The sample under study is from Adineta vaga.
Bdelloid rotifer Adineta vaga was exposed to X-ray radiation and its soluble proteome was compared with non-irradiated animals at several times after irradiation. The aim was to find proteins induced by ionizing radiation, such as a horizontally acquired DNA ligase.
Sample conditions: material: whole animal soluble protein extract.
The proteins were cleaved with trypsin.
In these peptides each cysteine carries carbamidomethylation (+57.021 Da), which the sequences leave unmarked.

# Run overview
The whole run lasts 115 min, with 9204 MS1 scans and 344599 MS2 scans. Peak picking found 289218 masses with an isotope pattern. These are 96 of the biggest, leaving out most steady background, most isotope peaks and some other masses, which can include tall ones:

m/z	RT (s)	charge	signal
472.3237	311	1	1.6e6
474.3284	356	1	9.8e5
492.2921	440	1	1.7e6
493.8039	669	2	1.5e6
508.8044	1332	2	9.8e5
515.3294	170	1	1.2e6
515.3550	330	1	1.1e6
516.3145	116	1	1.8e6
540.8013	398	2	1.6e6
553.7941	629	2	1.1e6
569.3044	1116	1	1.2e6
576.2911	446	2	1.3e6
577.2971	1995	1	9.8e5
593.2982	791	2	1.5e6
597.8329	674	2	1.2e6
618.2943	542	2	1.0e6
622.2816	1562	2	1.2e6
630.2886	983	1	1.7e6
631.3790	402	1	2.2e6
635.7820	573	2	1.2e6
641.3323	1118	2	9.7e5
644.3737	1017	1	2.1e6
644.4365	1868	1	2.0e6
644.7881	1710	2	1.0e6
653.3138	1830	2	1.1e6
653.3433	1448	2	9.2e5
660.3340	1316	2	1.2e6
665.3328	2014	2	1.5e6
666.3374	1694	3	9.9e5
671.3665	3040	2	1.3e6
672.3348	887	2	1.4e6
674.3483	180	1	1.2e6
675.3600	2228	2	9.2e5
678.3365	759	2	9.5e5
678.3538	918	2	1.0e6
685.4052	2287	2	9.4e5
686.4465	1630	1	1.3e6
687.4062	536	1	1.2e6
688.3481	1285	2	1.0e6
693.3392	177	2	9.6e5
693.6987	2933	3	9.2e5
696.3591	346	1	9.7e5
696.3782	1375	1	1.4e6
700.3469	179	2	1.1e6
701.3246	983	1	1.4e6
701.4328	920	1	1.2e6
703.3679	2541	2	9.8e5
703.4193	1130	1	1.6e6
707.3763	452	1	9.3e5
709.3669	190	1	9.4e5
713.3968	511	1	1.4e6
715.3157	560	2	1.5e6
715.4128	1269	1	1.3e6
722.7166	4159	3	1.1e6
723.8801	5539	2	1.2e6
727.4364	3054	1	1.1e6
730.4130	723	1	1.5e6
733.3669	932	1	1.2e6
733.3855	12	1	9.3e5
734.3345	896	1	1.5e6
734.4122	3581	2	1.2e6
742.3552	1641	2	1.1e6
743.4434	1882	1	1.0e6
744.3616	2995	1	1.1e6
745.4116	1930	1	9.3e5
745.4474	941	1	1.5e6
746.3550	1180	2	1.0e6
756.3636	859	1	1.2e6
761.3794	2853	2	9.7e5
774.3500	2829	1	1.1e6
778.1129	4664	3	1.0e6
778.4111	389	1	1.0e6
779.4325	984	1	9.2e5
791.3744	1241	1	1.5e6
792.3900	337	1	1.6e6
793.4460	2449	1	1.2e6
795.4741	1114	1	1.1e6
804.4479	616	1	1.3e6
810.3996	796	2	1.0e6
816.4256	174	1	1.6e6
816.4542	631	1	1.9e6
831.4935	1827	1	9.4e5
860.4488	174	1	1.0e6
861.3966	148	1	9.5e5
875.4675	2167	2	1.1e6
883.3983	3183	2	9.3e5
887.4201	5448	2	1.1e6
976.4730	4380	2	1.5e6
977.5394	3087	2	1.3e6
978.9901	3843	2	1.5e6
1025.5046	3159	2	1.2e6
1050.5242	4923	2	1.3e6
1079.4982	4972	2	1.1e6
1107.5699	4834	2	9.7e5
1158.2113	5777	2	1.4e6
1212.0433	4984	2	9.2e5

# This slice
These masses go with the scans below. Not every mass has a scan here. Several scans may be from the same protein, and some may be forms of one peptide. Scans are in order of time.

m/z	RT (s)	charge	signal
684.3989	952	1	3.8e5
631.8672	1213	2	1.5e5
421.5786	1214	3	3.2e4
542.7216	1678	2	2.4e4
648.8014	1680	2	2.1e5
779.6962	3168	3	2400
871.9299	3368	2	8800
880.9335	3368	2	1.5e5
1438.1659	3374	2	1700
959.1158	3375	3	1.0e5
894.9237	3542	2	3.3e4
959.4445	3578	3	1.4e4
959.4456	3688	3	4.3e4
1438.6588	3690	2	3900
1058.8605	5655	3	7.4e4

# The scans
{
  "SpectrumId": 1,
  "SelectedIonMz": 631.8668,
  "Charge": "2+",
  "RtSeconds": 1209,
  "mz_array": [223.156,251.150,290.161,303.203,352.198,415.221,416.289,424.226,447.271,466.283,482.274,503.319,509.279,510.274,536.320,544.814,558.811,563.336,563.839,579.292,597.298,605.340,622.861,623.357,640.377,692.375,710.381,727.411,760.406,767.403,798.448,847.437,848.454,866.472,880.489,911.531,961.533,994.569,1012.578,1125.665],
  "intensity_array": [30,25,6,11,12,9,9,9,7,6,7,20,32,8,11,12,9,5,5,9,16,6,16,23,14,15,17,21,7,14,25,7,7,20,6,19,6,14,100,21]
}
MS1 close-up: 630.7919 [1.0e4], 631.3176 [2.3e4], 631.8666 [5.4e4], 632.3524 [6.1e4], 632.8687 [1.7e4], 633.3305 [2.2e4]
Top hit: HITLASHSIGVK
Chance of being right: 0.99
Source protein: Pyruvate dehydrogenase E1 component subunit beta (BJG266_LOCUS35482, A0A815HZX5, Adineta steineri)
Peak identities:
* 1012.578 = y_10
* 509.279 = b_10^2
* 223.156 = a_2
* 251.150 = b_2
* 798.448 = y_8
* 623.357 = b_6
* 727.411 = y_7
* 1125.665 = y_11
* 503.319 = y_5
* 911.531 = y_9
* 710.381 = y_7-NH3
* 622.861 = precursor-H2O^2
* 994.569 = y_10-H2O
* 640.377 = y_6
* 352.198 = b_3
* 536.320 = b_5
* 303.203 = y_3
* 424.226 = b_8^2
* 558.811 = b_11^2
* 416.289 = y_4
* 415.221 = b_8-H2O^2
* 447.271 = b_4-H2O
* 847.437 = b_8
* 760.406 = b_7
* 605.340 = b_6-H2O
* 563.839 = y_11^2 iso1
* 563.336 = y_11^2

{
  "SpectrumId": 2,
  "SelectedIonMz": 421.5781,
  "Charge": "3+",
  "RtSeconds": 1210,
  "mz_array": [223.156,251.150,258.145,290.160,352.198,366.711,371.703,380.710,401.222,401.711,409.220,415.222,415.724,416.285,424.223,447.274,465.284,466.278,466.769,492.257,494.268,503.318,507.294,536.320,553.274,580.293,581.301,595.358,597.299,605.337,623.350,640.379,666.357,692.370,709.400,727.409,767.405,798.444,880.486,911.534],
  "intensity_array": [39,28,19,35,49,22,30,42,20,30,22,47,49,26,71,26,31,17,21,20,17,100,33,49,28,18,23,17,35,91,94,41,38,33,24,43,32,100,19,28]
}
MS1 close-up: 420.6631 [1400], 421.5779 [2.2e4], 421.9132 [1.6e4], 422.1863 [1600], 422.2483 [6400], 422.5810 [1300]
Same neutral mass as scan 1, in a different charge state and at about the same time. Shared peaks include scan 1's b_6, b_8^2, y_4, y_5, y_6, y_7, y_8 and y_9.
Top hit: HITLASHSIGVK
Chance of being right: 0.99
Source protein: Pyruvate dehydrogenase E1 component subunit beta (BJG266_LOCUS35482, A0A815HZX5, Adineta steineri)
Peak identities:
* 503.318 = y_5
* 798.444 = y_8
* 623.350 = b_6
* 605.337 = b_6-H2O
* 424.223 = b_8^2
* 352.198 = b_3
* 415.724 = b_8-H2O^2 iso1
* 536.320 = b_5
* 415.222 = b_8-H2O^2
* 727.409 = y_7
* 380.710 = b_7^2
* 640.379 = y_6
* 223.156 = a_2
* 465.284 = b_4
* 371.703 = b_7-H2O^2
* 251.150 = b_2
* 911.534 = y_9
* 447.274 = b_4-H2O
* 416.285 = y_4
* 709.400 = y_7-H2O
* 409.220 = int(LASH)
* 258.145 = int(SIG)
* 595.358 = a_6

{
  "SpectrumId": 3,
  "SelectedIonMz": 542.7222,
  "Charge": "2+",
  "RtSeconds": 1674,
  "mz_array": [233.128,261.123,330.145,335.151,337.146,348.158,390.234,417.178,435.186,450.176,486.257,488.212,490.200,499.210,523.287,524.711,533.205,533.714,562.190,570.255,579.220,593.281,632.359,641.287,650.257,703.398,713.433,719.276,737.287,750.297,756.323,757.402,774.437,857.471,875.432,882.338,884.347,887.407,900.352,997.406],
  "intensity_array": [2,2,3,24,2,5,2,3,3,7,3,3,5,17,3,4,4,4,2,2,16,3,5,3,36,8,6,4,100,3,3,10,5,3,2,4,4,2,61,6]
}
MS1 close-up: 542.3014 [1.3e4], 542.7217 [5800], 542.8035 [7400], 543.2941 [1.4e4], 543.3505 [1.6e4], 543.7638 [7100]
Top hit: SPYSAEDCR
Chance of being right: 0.99
Source protein: Pyruvate dehydrogenase E1 component subunit beta (BJG266_LOCUS35482, A0A815HZX5, Adineta steineri)
Peak identities:
* 737.287 = y_6
* 900.352 = y_7
* 650.257 = y_5
* 335.151 = y_2
* 499.210 = y_8^2
* 579.220 = y_4
* 450.176 = y_3
* 997.406 = y_8
* 348.158 = b_3
* 490.200 = y_8-H2O^2
* 533.714 = precursor-H2O^2
* 882.338 = y_7-H2O
* 719.276 = y_6-H2O
* 488.212 = b_5-H2O
* 435.186 = b_4
* 330.145 = b_3-H2O
* 750.297 = b_7
* 417.178 = b_4-H2O
* 261.123 = int(PY)
* 233.128 = int(PY-CO)
* 562.190 = y_4-NH3

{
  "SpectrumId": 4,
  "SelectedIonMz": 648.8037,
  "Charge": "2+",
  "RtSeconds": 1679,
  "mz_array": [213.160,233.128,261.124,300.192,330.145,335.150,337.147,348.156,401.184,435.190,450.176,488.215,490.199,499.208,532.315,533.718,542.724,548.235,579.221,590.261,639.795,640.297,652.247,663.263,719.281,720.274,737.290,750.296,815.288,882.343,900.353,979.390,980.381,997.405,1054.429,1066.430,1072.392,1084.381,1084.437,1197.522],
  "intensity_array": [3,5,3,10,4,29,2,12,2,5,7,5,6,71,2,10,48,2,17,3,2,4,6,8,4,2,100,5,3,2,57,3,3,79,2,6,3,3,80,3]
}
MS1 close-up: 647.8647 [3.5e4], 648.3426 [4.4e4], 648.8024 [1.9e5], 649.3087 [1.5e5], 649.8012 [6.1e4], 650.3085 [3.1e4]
Compared with scan 3, this peptide measures about 212.16 Da heavier. The peaks in common include that scan's y_2, y_3, y_4, y_6, y_7, y_8 and y_8^2.
Top hit: VISPYSAEDCR
Chance of being right: 0.99
Source protein: Pyruvate dehydrogenase E1 component subunit beta (BJG266_LOCUS35482, A0A815HZX5, Adineta steineri)
Peak identities:
* 737.290 = y_6
* 1084.437 = y_9
* 997.405 = y_8
* 499.208 = y_8^2
* 900.353 = y_7
* 542.724 = y_9^2
* 335.150 = y_2
* 579.221 = y_4
* 348.156 = int(SPY)
* 300.192 = b_3
* 533.718 = y_9-H2O^2
* 663.263 = int(PYSAED)
* 450.176 = y_3
* 490.199 = y_8-H2O^2
* 1066.430 = y_9-H2O
* 435.190 = int(SPYS)
* 233.128 = int(PY-CO)
* 330.145 = int(SPY-H2O)
* 719.281 = y_6-H2O
* 590.261 = y_10-H2O^2
* 213.160 = b_2
* 980.381 = y_8-NH3
* 1197.522 = y_10
* 261.124 = int(PY)
* 979.390 = y_8-H2O
* 639.795 = precursor-H2O^2
* 548.235 = int(PYSAE)
* 882.343 = y_7-H2O

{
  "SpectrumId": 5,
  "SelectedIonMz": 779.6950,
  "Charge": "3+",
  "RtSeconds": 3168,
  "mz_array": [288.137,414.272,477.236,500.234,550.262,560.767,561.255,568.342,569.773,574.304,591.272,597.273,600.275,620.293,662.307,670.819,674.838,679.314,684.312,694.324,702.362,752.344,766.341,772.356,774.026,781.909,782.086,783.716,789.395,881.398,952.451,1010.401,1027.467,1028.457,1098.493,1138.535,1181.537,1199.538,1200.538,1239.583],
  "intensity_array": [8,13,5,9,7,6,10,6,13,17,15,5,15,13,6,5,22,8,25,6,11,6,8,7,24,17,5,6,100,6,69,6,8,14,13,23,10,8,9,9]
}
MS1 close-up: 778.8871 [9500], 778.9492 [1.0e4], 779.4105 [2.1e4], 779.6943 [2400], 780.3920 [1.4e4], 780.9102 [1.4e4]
Top hit: GVGAQHSQDFATWYSQCPGLK
Chance of being right: 0.90
Source protein: Pyruvate dehydrogenase E1 component subunit beta (BJG266_LOCUS35482, A0A815HZX5, Adineta steineri)
Peak identities:
* 789.395 = y_7
* 952.451 = y_8
* 684.312 = b_13-H2O^2
* 774.026 = precursor-NH3^3
* 1138.535 = y_9
* 574.304 = y_5
* 591.272 = b_12-H2O^2
* 600.275 = b_12^2
* 414.272 = y_4
* 620.293 = y_10^2
* 569.773 = y_9^2
* 1098.493 = b_11
* 702.362 = y_6
* 1181.537 = b_12-H2O
* 561.255 = y_9-NH3^2
* 1239.583 = y_10
* 1200.538 = b_12 iso1
* 1027.467 = b_10
* 1199.538 = b_12
* 288.137 = int(TW)
* 766.341 = b_14-NH3^2
* 550.262 = b_6
* 772.356 = y_7-NH3
* 560.767 = y_9-H2O^2

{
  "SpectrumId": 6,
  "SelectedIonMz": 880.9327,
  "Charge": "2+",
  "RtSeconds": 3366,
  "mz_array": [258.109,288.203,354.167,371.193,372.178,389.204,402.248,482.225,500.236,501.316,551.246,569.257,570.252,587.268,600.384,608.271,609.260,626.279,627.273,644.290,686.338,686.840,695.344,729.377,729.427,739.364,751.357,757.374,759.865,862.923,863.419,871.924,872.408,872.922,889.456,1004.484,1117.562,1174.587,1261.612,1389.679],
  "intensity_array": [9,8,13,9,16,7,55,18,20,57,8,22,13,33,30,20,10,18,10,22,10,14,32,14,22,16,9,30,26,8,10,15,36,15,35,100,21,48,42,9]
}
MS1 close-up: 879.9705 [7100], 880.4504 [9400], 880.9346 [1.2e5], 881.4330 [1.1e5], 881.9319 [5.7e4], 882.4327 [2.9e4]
Top hit: ELEQSGIDCEVVNLR
Chance of being right: 0.99
Source protein: Pyruvate dehydrogenase E1 component subunit beta (BJG266_LOCUS35482, A0A815HZX5, Adineta steineri)
Peak identities:
* 1004.484 = y_8
* 501.316 = y_4
* 402.248 = y_3
* 1174.587 = y_10
* 1261.612 = y_11
* 872.408 = b_8
* 889.456 = y_7
* 587.268 = b_5
* 695.344 = y_12^2
* 757.374 = b_7
* 600.384 = y_5
* 759.865 = y_13^2
* 569.257 = b_5-H2O
* 644.290 = b_6
* 729.427 = y_6
* 1117.562 = y_9
* 500.236 = b_4
* 482.225 = b_4-H2O
* 626.279 = b_6-H2O
* 739.364 = b_7-H2O
* 372.178 = b_3
* 871.924 = precursor-H2O^2
* 729.377 = a_7
* 686.840 = y_12-H2O^2 iso1
* 354.167 = b_3-H2O
* 686.338 = y_12-H2O^2
* 751.357 = y_13-NH3^2
* 1389.679 = y_12
* 371.193 = int(LEQ)
* 258.109 = int(EQ)
* 288.203 = y_2

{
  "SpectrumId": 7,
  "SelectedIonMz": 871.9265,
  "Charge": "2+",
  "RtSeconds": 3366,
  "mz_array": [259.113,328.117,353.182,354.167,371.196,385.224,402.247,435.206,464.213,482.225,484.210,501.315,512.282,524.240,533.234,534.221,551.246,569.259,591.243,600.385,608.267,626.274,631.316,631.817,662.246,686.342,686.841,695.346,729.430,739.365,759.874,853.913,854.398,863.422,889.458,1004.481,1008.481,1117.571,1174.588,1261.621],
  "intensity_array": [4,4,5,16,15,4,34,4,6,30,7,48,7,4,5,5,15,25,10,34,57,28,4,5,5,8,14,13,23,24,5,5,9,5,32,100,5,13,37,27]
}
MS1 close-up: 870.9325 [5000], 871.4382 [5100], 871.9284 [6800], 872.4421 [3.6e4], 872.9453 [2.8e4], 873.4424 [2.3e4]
Compared with scan 6, the neutral mass is about 18.01 Da lighter. Recurring here: that scan's y_6, y_7, y_8, y_9, y_10, y_11, y_12^2 and y_13^2. Shifted by that mass: that scan's b_3 to 354.167, b_4 to 482.225, b_5 to 569.259, b_6 to 626.274, b_7 to 739.365.
Top hit: (pyro)-ELEQSGIDCEVVNLR
Chance of being right: 0.75
Alternative assignments: none of these (0.25)
Source protein: Pyruvate dehydrogenase E1 component subunit beta (BJG266_LOCUS35482, A0A815HZX5, Adineta steineri), if the peptide is right
Peak identities:
* 1004.481 = y_8
* 608.267 = b_6-H2O
* 501.315 = y_4
* 1174.588 = y_10
* 600.385 = y_5
* 402.247 = y_3
* 889.458 = y_7
* 482.225 = b_4
* 626.274 = b_6
* 1261.621 = y_11
* 569.259 = b_5
* 739.365 = b_7
* 729.430 = y_6
* 354.167 = b_3
* 551.246 = b_5-H2O
* 371.196 = int(LEQ)
* 686.841 = y_12-NH3^2
* 1117.571 = y_9
* 695.346 = y_12^2
* 854.398 = b_8
* 686.342 = y_12-H2O^2
* 464.213 = b_4-H2O
* 353.182 = int(LEQ-H2O)
* 631.817 = y_11^2 iso1
* 759.874 = y_13^2
* 863.422 = precursor-NH3^2
* 385.224 = y_3-NH3
* 631.316 = y_11^2

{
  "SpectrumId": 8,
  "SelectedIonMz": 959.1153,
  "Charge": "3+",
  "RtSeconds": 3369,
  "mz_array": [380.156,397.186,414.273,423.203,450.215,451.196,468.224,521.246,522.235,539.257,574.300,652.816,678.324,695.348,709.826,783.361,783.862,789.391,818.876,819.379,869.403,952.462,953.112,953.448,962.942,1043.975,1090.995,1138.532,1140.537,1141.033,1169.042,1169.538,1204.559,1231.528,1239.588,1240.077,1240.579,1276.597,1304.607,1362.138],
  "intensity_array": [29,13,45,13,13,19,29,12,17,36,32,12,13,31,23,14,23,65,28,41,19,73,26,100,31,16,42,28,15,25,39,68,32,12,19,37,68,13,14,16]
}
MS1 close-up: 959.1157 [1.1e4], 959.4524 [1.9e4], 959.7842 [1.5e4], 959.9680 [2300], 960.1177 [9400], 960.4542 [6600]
Compared with scan 5, the neutral mass is about 538.26 Da heavier. Shared peaks include that scan's y_4, y_5, y_7, y_8, y_9 and y_10. Shifted by that mass, divided by the ion's charge: scan 5's b_12^2 to 869.403 (b_19^2 here).
Top hit: GPNGAAAGVGAQHSQDFATWYSQCPGLK
Chance of being right: 0.99
Source protein: Pyruvate dehydrogenase E1 component subunit beta (BJG266_LOCUS35482, A0A815HZX5, Adineta steineri)
Peak identities:
* 953.448 = precursor-NH3^3
* 952.462 = y_8
* 1240.579 = y_23^2 iso1
* 1169.538 = y_21^2 iso1
* 789.391 = y_7
* 414.273 = y_4
* 1090.995 = y_19^2
* 819.379 = b_18^2 iso1
* 1169.042 = y_21^2
* 1240.077 = y_23^2
* 539.257 = b_7
* 574.300 = y_5
* 1204.559 = y_22^2
* 962.942 = y_16^2
* 695.348 = b_9
* 468.224 = b_6
* 380.156 = b_5-NH3
* 818.876 = b_18^2
* 1138.532 = y_9
* 953.112 = precursor-H2O^3
* 1141.033 = y_20^2 iso1
* 783.862 = b_17^2 iso1
* 709.826 = b_16^2
* 451.196 = b_6-NH3
* 1239.588 = y_10
* 869.403 = b_19^2
* 522.235 = b_7-NH3
* 1043.975 = b_21^2
* 1140.537 = y_20^2
* 783.361 = b_17^2
* 397.186 = b_5
* 450.215 = b_6-H2O
* 678.324 = b_9-NH3
* 1231.528 = b_24^2
* 521.246 = b_7-H2O

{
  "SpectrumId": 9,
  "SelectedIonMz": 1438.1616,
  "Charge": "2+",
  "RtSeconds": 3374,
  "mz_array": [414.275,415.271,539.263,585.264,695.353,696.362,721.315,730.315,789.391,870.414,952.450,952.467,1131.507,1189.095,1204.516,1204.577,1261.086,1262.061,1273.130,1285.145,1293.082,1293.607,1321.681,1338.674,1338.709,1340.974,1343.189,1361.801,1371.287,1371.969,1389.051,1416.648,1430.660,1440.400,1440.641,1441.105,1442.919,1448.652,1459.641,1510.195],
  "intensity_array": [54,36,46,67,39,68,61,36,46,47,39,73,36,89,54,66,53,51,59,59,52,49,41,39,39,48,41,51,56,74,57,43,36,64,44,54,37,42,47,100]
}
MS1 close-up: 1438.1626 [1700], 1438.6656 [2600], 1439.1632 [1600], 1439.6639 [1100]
The same neutral mass as scan 8, at another charge and at about the same time. Recurring here: scan 8's b_7, b_9, y_4, y_7, y_8 and y_22^2.
Top hit: GPNGAAAGVGAQHSQDFATWYSQCPGLK
Chance of being right: 0.55
Alternative assignments: none of these (0.45)
Source protein: Pyruvate dehydrogenase E1 component subunit beta (BJG266_LOCUS35482, A0A815HZX5, Adineta steineri), if the peptide is right
Peak identities:
* 1204.577 = y_22^2
* 414.275 = y_4
* 1293.607 = y_11-NH3
* 539.263 = b_7
* 789.391 = y_7
* 1440.641 = y_12-NH3
* 695.353 = b_9
* 952.450 = y_8
* 1131.507 = y_20-H2O^2

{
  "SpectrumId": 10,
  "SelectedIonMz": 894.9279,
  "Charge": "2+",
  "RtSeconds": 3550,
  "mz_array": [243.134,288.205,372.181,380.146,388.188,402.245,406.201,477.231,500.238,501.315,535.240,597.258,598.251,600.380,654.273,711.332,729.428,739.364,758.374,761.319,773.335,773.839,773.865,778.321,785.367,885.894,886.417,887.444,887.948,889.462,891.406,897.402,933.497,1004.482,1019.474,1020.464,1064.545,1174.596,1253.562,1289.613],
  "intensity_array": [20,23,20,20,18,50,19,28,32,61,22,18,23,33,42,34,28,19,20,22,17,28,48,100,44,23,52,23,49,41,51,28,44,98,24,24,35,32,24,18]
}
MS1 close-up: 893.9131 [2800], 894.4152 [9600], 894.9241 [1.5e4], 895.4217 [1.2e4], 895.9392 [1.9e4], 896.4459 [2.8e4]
Relative to scan 6, this peptide measures about 27.99 Da heavier. The peaks in common include that scan's y_2, y_3, y_4, y_5, y_6, y_7, y_8 and y_10. Shifted by that mass, divided by the ion's charge: scan 6's b_7 to 785.367, y_11 to 1289.613, y_13^2 to 773.865.
Top hit: ELEQS(fo)GIDCEVVNLR
Chance of being right: 0.90
Source protein: Pyruvate dehydrogenase E1 component subunit beta (BJG266_LOCUS35482, A0A815HZX5, Adineta steineri)
Peak identities:
* 1004.482 = y_8
* 501.315 = y_4
* 886.417 = precursor-NH3^2
* 402.245 = y_3
* 773.865 = y_13^2
* 785.367 = b_7
* 654.273 = b_6-H2O
* 889.462 = y_7
* 600.380 = y_5
* 500.238 = b_4
* 1174.596 = y_10
* 729.428 = y_6
* 288.205 = y_2
* 372.181 = b_3
* 243.134 = b_2
* 597.258 = b_5-H2O
* 1289.613 = y_11

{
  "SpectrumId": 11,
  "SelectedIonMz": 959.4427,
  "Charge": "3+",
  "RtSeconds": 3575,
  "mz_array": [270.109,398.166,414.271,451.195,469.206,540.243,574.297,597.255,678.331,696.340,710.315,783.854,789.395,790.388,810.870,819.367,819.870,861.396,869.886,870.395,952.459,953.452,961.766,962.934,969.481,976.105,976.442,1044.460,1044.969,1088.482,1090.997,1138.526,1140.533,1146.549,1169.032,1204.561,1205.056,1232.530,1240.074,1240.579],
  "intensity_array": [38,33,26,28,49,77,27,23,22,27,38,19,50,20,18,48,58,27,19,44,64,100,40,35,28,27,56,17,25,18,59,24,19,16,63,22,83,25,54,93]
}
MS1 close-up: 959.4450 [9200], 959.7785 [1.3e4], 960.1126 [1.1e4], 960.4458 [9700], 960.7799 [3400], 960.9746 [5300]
Relative to scan 8, this peptide measures about 0.98 Da heavier. Shared peaks include that scan's y_5, y_7, y_9, y_19^2, y_20^2, y_21^2, y_22^2 and y_23^2. Shifted by that mass, divided by the ion's charge: that scan's b_5 to 398.166, b_6 to 469.206, b_7 to 540.243, b_9 to 696.340, b_16^2 to 710.315.
Top hit: GPN(deam)GAAAGVGAQHSQDFATWYSQCPGLK
Chance of being right: 0.95
Source protein: Pyruvate dehydrogenase E1 component subunit beta (BJG266_LOCUS35482, A0A815HZX5, Adineta steineri)
Peak identities:
* 953.452 = precursor-H2O^3
* 1240.579 = y_23^2 iso1
* 540.243 = b_7
* 952.459 = b_12
* 1169.032 = y_21^2
* 1090.997 = y_19^2
* 819.870 = b_18^2 iso1
* 1240.074 = y_23^2
* 789.395 = y_7
* 469.206 = b_6
* 819.367 = b_18^2
* 270.109 = b_3
* 710.315 = b_16^2
* 962.934 = b_20^2
* 398.166 = b_5
* 451.195 = b_6-H2O
* 696.340 = b_9
* 861.396 = b_19-NH3^2
* 574.297 = y_5
* 414.271 = y_4
* 1044.969 = b_21^2 iso1
* 1138.526 = y_9
* 597.255 = b_8
* 678.331 = b_9-H2O
* 1204.561 = y_22^2
* 783.854 = b_17^2
* 1140.533 = y_20^2
* 869.886 = b_19^2
* 810.870 = b_18-NH3^2
* 1044.460 = b_21^2

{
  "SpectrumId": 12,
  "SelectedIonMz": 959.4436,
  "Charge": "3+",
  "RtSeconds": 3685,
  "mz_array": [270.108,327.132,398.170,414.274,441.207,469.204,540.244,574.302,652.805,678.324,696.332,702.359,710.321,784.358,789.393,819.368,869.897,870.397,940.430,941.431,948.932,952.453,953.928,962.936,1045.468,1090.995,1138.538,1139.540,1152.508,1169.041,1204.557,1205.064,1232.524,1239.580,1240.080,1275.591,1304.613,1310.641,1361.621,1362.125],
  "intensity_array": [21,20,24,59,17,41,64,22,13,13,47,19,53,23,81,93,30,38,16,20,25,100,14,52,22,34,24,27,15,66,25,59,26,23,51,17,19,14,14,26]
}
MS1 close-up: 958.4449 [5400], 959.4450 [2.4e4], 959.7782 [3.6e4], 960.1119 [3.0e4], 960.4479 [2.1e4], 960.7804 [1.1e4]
Same precursor as scan 11, but 2 min later. The peaks in common include scan 11's y_4, y_5, y_7, y_9, y_19^2, y_21^2, y_22^2 and y_23^2.
Top hit: GPN(deam)GAAAGVGAQHSQDFATWYSQCPGLK
Chance of being right: 0.95
Source protein: Pyruvate dehydrogenase E1 component subunit beta (BJG266_LOCUS35482, A0A815HZX5, Adineta steineri)
Peak identities:
* 952.453 = b_12
* 819.368 = b_18^2
* 789.393 = y_7
* 1169.041 = y_21^2
* 540.244 = b_7
* 1205.064 = y_22^2 iso1
* 414.274 = y_4
* 710.321 = b_16^2
* 962.936 = b_20^2
* 1240.080 = y_23^2
* 696.332 = b_9
* 469.204 = b_6
* 870.397 = b_19^2 iso1
* 1090.995 = y_19^2
* 869.897 = b_19^2
* 1139.540 = y_9 iso1
* 1362.125 = y_26^2 iso1
* 1204.557 = y_22^2
* 398.170 = b_5
* 1138.538 = y_9
* 1239.580 = y_10
* 574.302 = y_5
* 270.108 = b_3
* 327.132 = b_4
* 1304.613 = b_15
* 702.359 = y_6
* 441.207 = a_6
* 1275.591 = y_24^2
* 940.430 = y_27^3
* 953.928 = b_20-H2O^2
* 1310.641 = y_11
* 1361.621 = y_26^2
* 678.324 = b_9-H2O
* 652.805 = b_15^2

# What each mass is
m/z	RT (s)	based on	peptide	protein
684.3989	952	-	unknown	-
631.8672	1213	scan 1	HITLASHSIGVK	Pyruvate dehydrogenase E1 component subunit beta (A0A815HZX5)
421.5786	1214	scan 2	HITLASHSIGVK	Pyruvate dehydrogenase E1 component subunit beta (A0A815HZX5)
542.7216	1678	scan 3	SPYSAEDCR	Pyruvate dehydrogenase E1 component subunit beta (A0A815HZX5)
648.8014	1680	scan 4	VISPYSAEDCR	Pyruvate dehydrogenase E1 component subunit beta (A0A815HZX5)
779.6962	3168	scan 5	GVGAQHSQDFATWYSQCPGLK	Pyruvate dehydrogenase E1 component subunit beta (A0A815HZX5)
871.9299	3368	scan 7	(pyro)-ELEQSGIDCEVVNLR (uncertain)	Pyruvate dehydrogenase E1 component subunit beta (A0A815HZX5), if the peptide is right
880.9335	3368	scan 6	ELEQSGIDCEVVNLR	Pyruvate dehydrogenase E1 component subunit beta (A0A815HZX5)
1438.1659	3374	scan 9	GPNGAAAGVGAQHSQDFATWYSQCPGLK (uncertain)	Pyruvate dehydrogenase E1 component subunit beta (A0A815HZX5), if the peptide is right
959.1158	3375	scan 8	GPNGAAAGVGAQHSQDFATWYSQCPGLK	Pyruvate dehydrogenase E1 component subunit beta (A0A815HZX5)
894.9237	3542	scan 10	ELEQS(fo)GIDCEVVNLR	Pyruvate dehydrogenase E1 component subunit beta (A0A815HZX5)
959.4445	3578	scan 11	GPN(deam)GAAAGVGAQHSQDFATWYSQCPGLK	Pyruvate dehydrogenase E1 component subunit beta (A0A815HZX5)
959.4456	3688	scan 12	GPN(deam)GAAAGVGAQHSQDFATWYSQCPGLK	Pyruvate dehydrogenase E1 component subunit beta (A0A815HZX5)
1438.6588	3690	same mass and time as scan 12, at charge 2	GPN(deam)GAAAGVGAQHSQDFATWYSQCPGLK	Pyruvate dehydrogenase E1 component subunit beta (A0A815HZX5)
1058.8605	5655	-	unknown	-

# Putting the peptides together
- Scans 1, 2, 3, 4, 5, 6, 8, 10, 11 and 12: 6 peptides of Pyruvate dehydrogenase E1 component subunit beta (BJG266_LOCUS35482, A0A815HZX5, Adineta steineri). These scans cover residues 146-184, 236-247 and 255-269 of its 359 residues. Scans 7 and 9 may belong here too.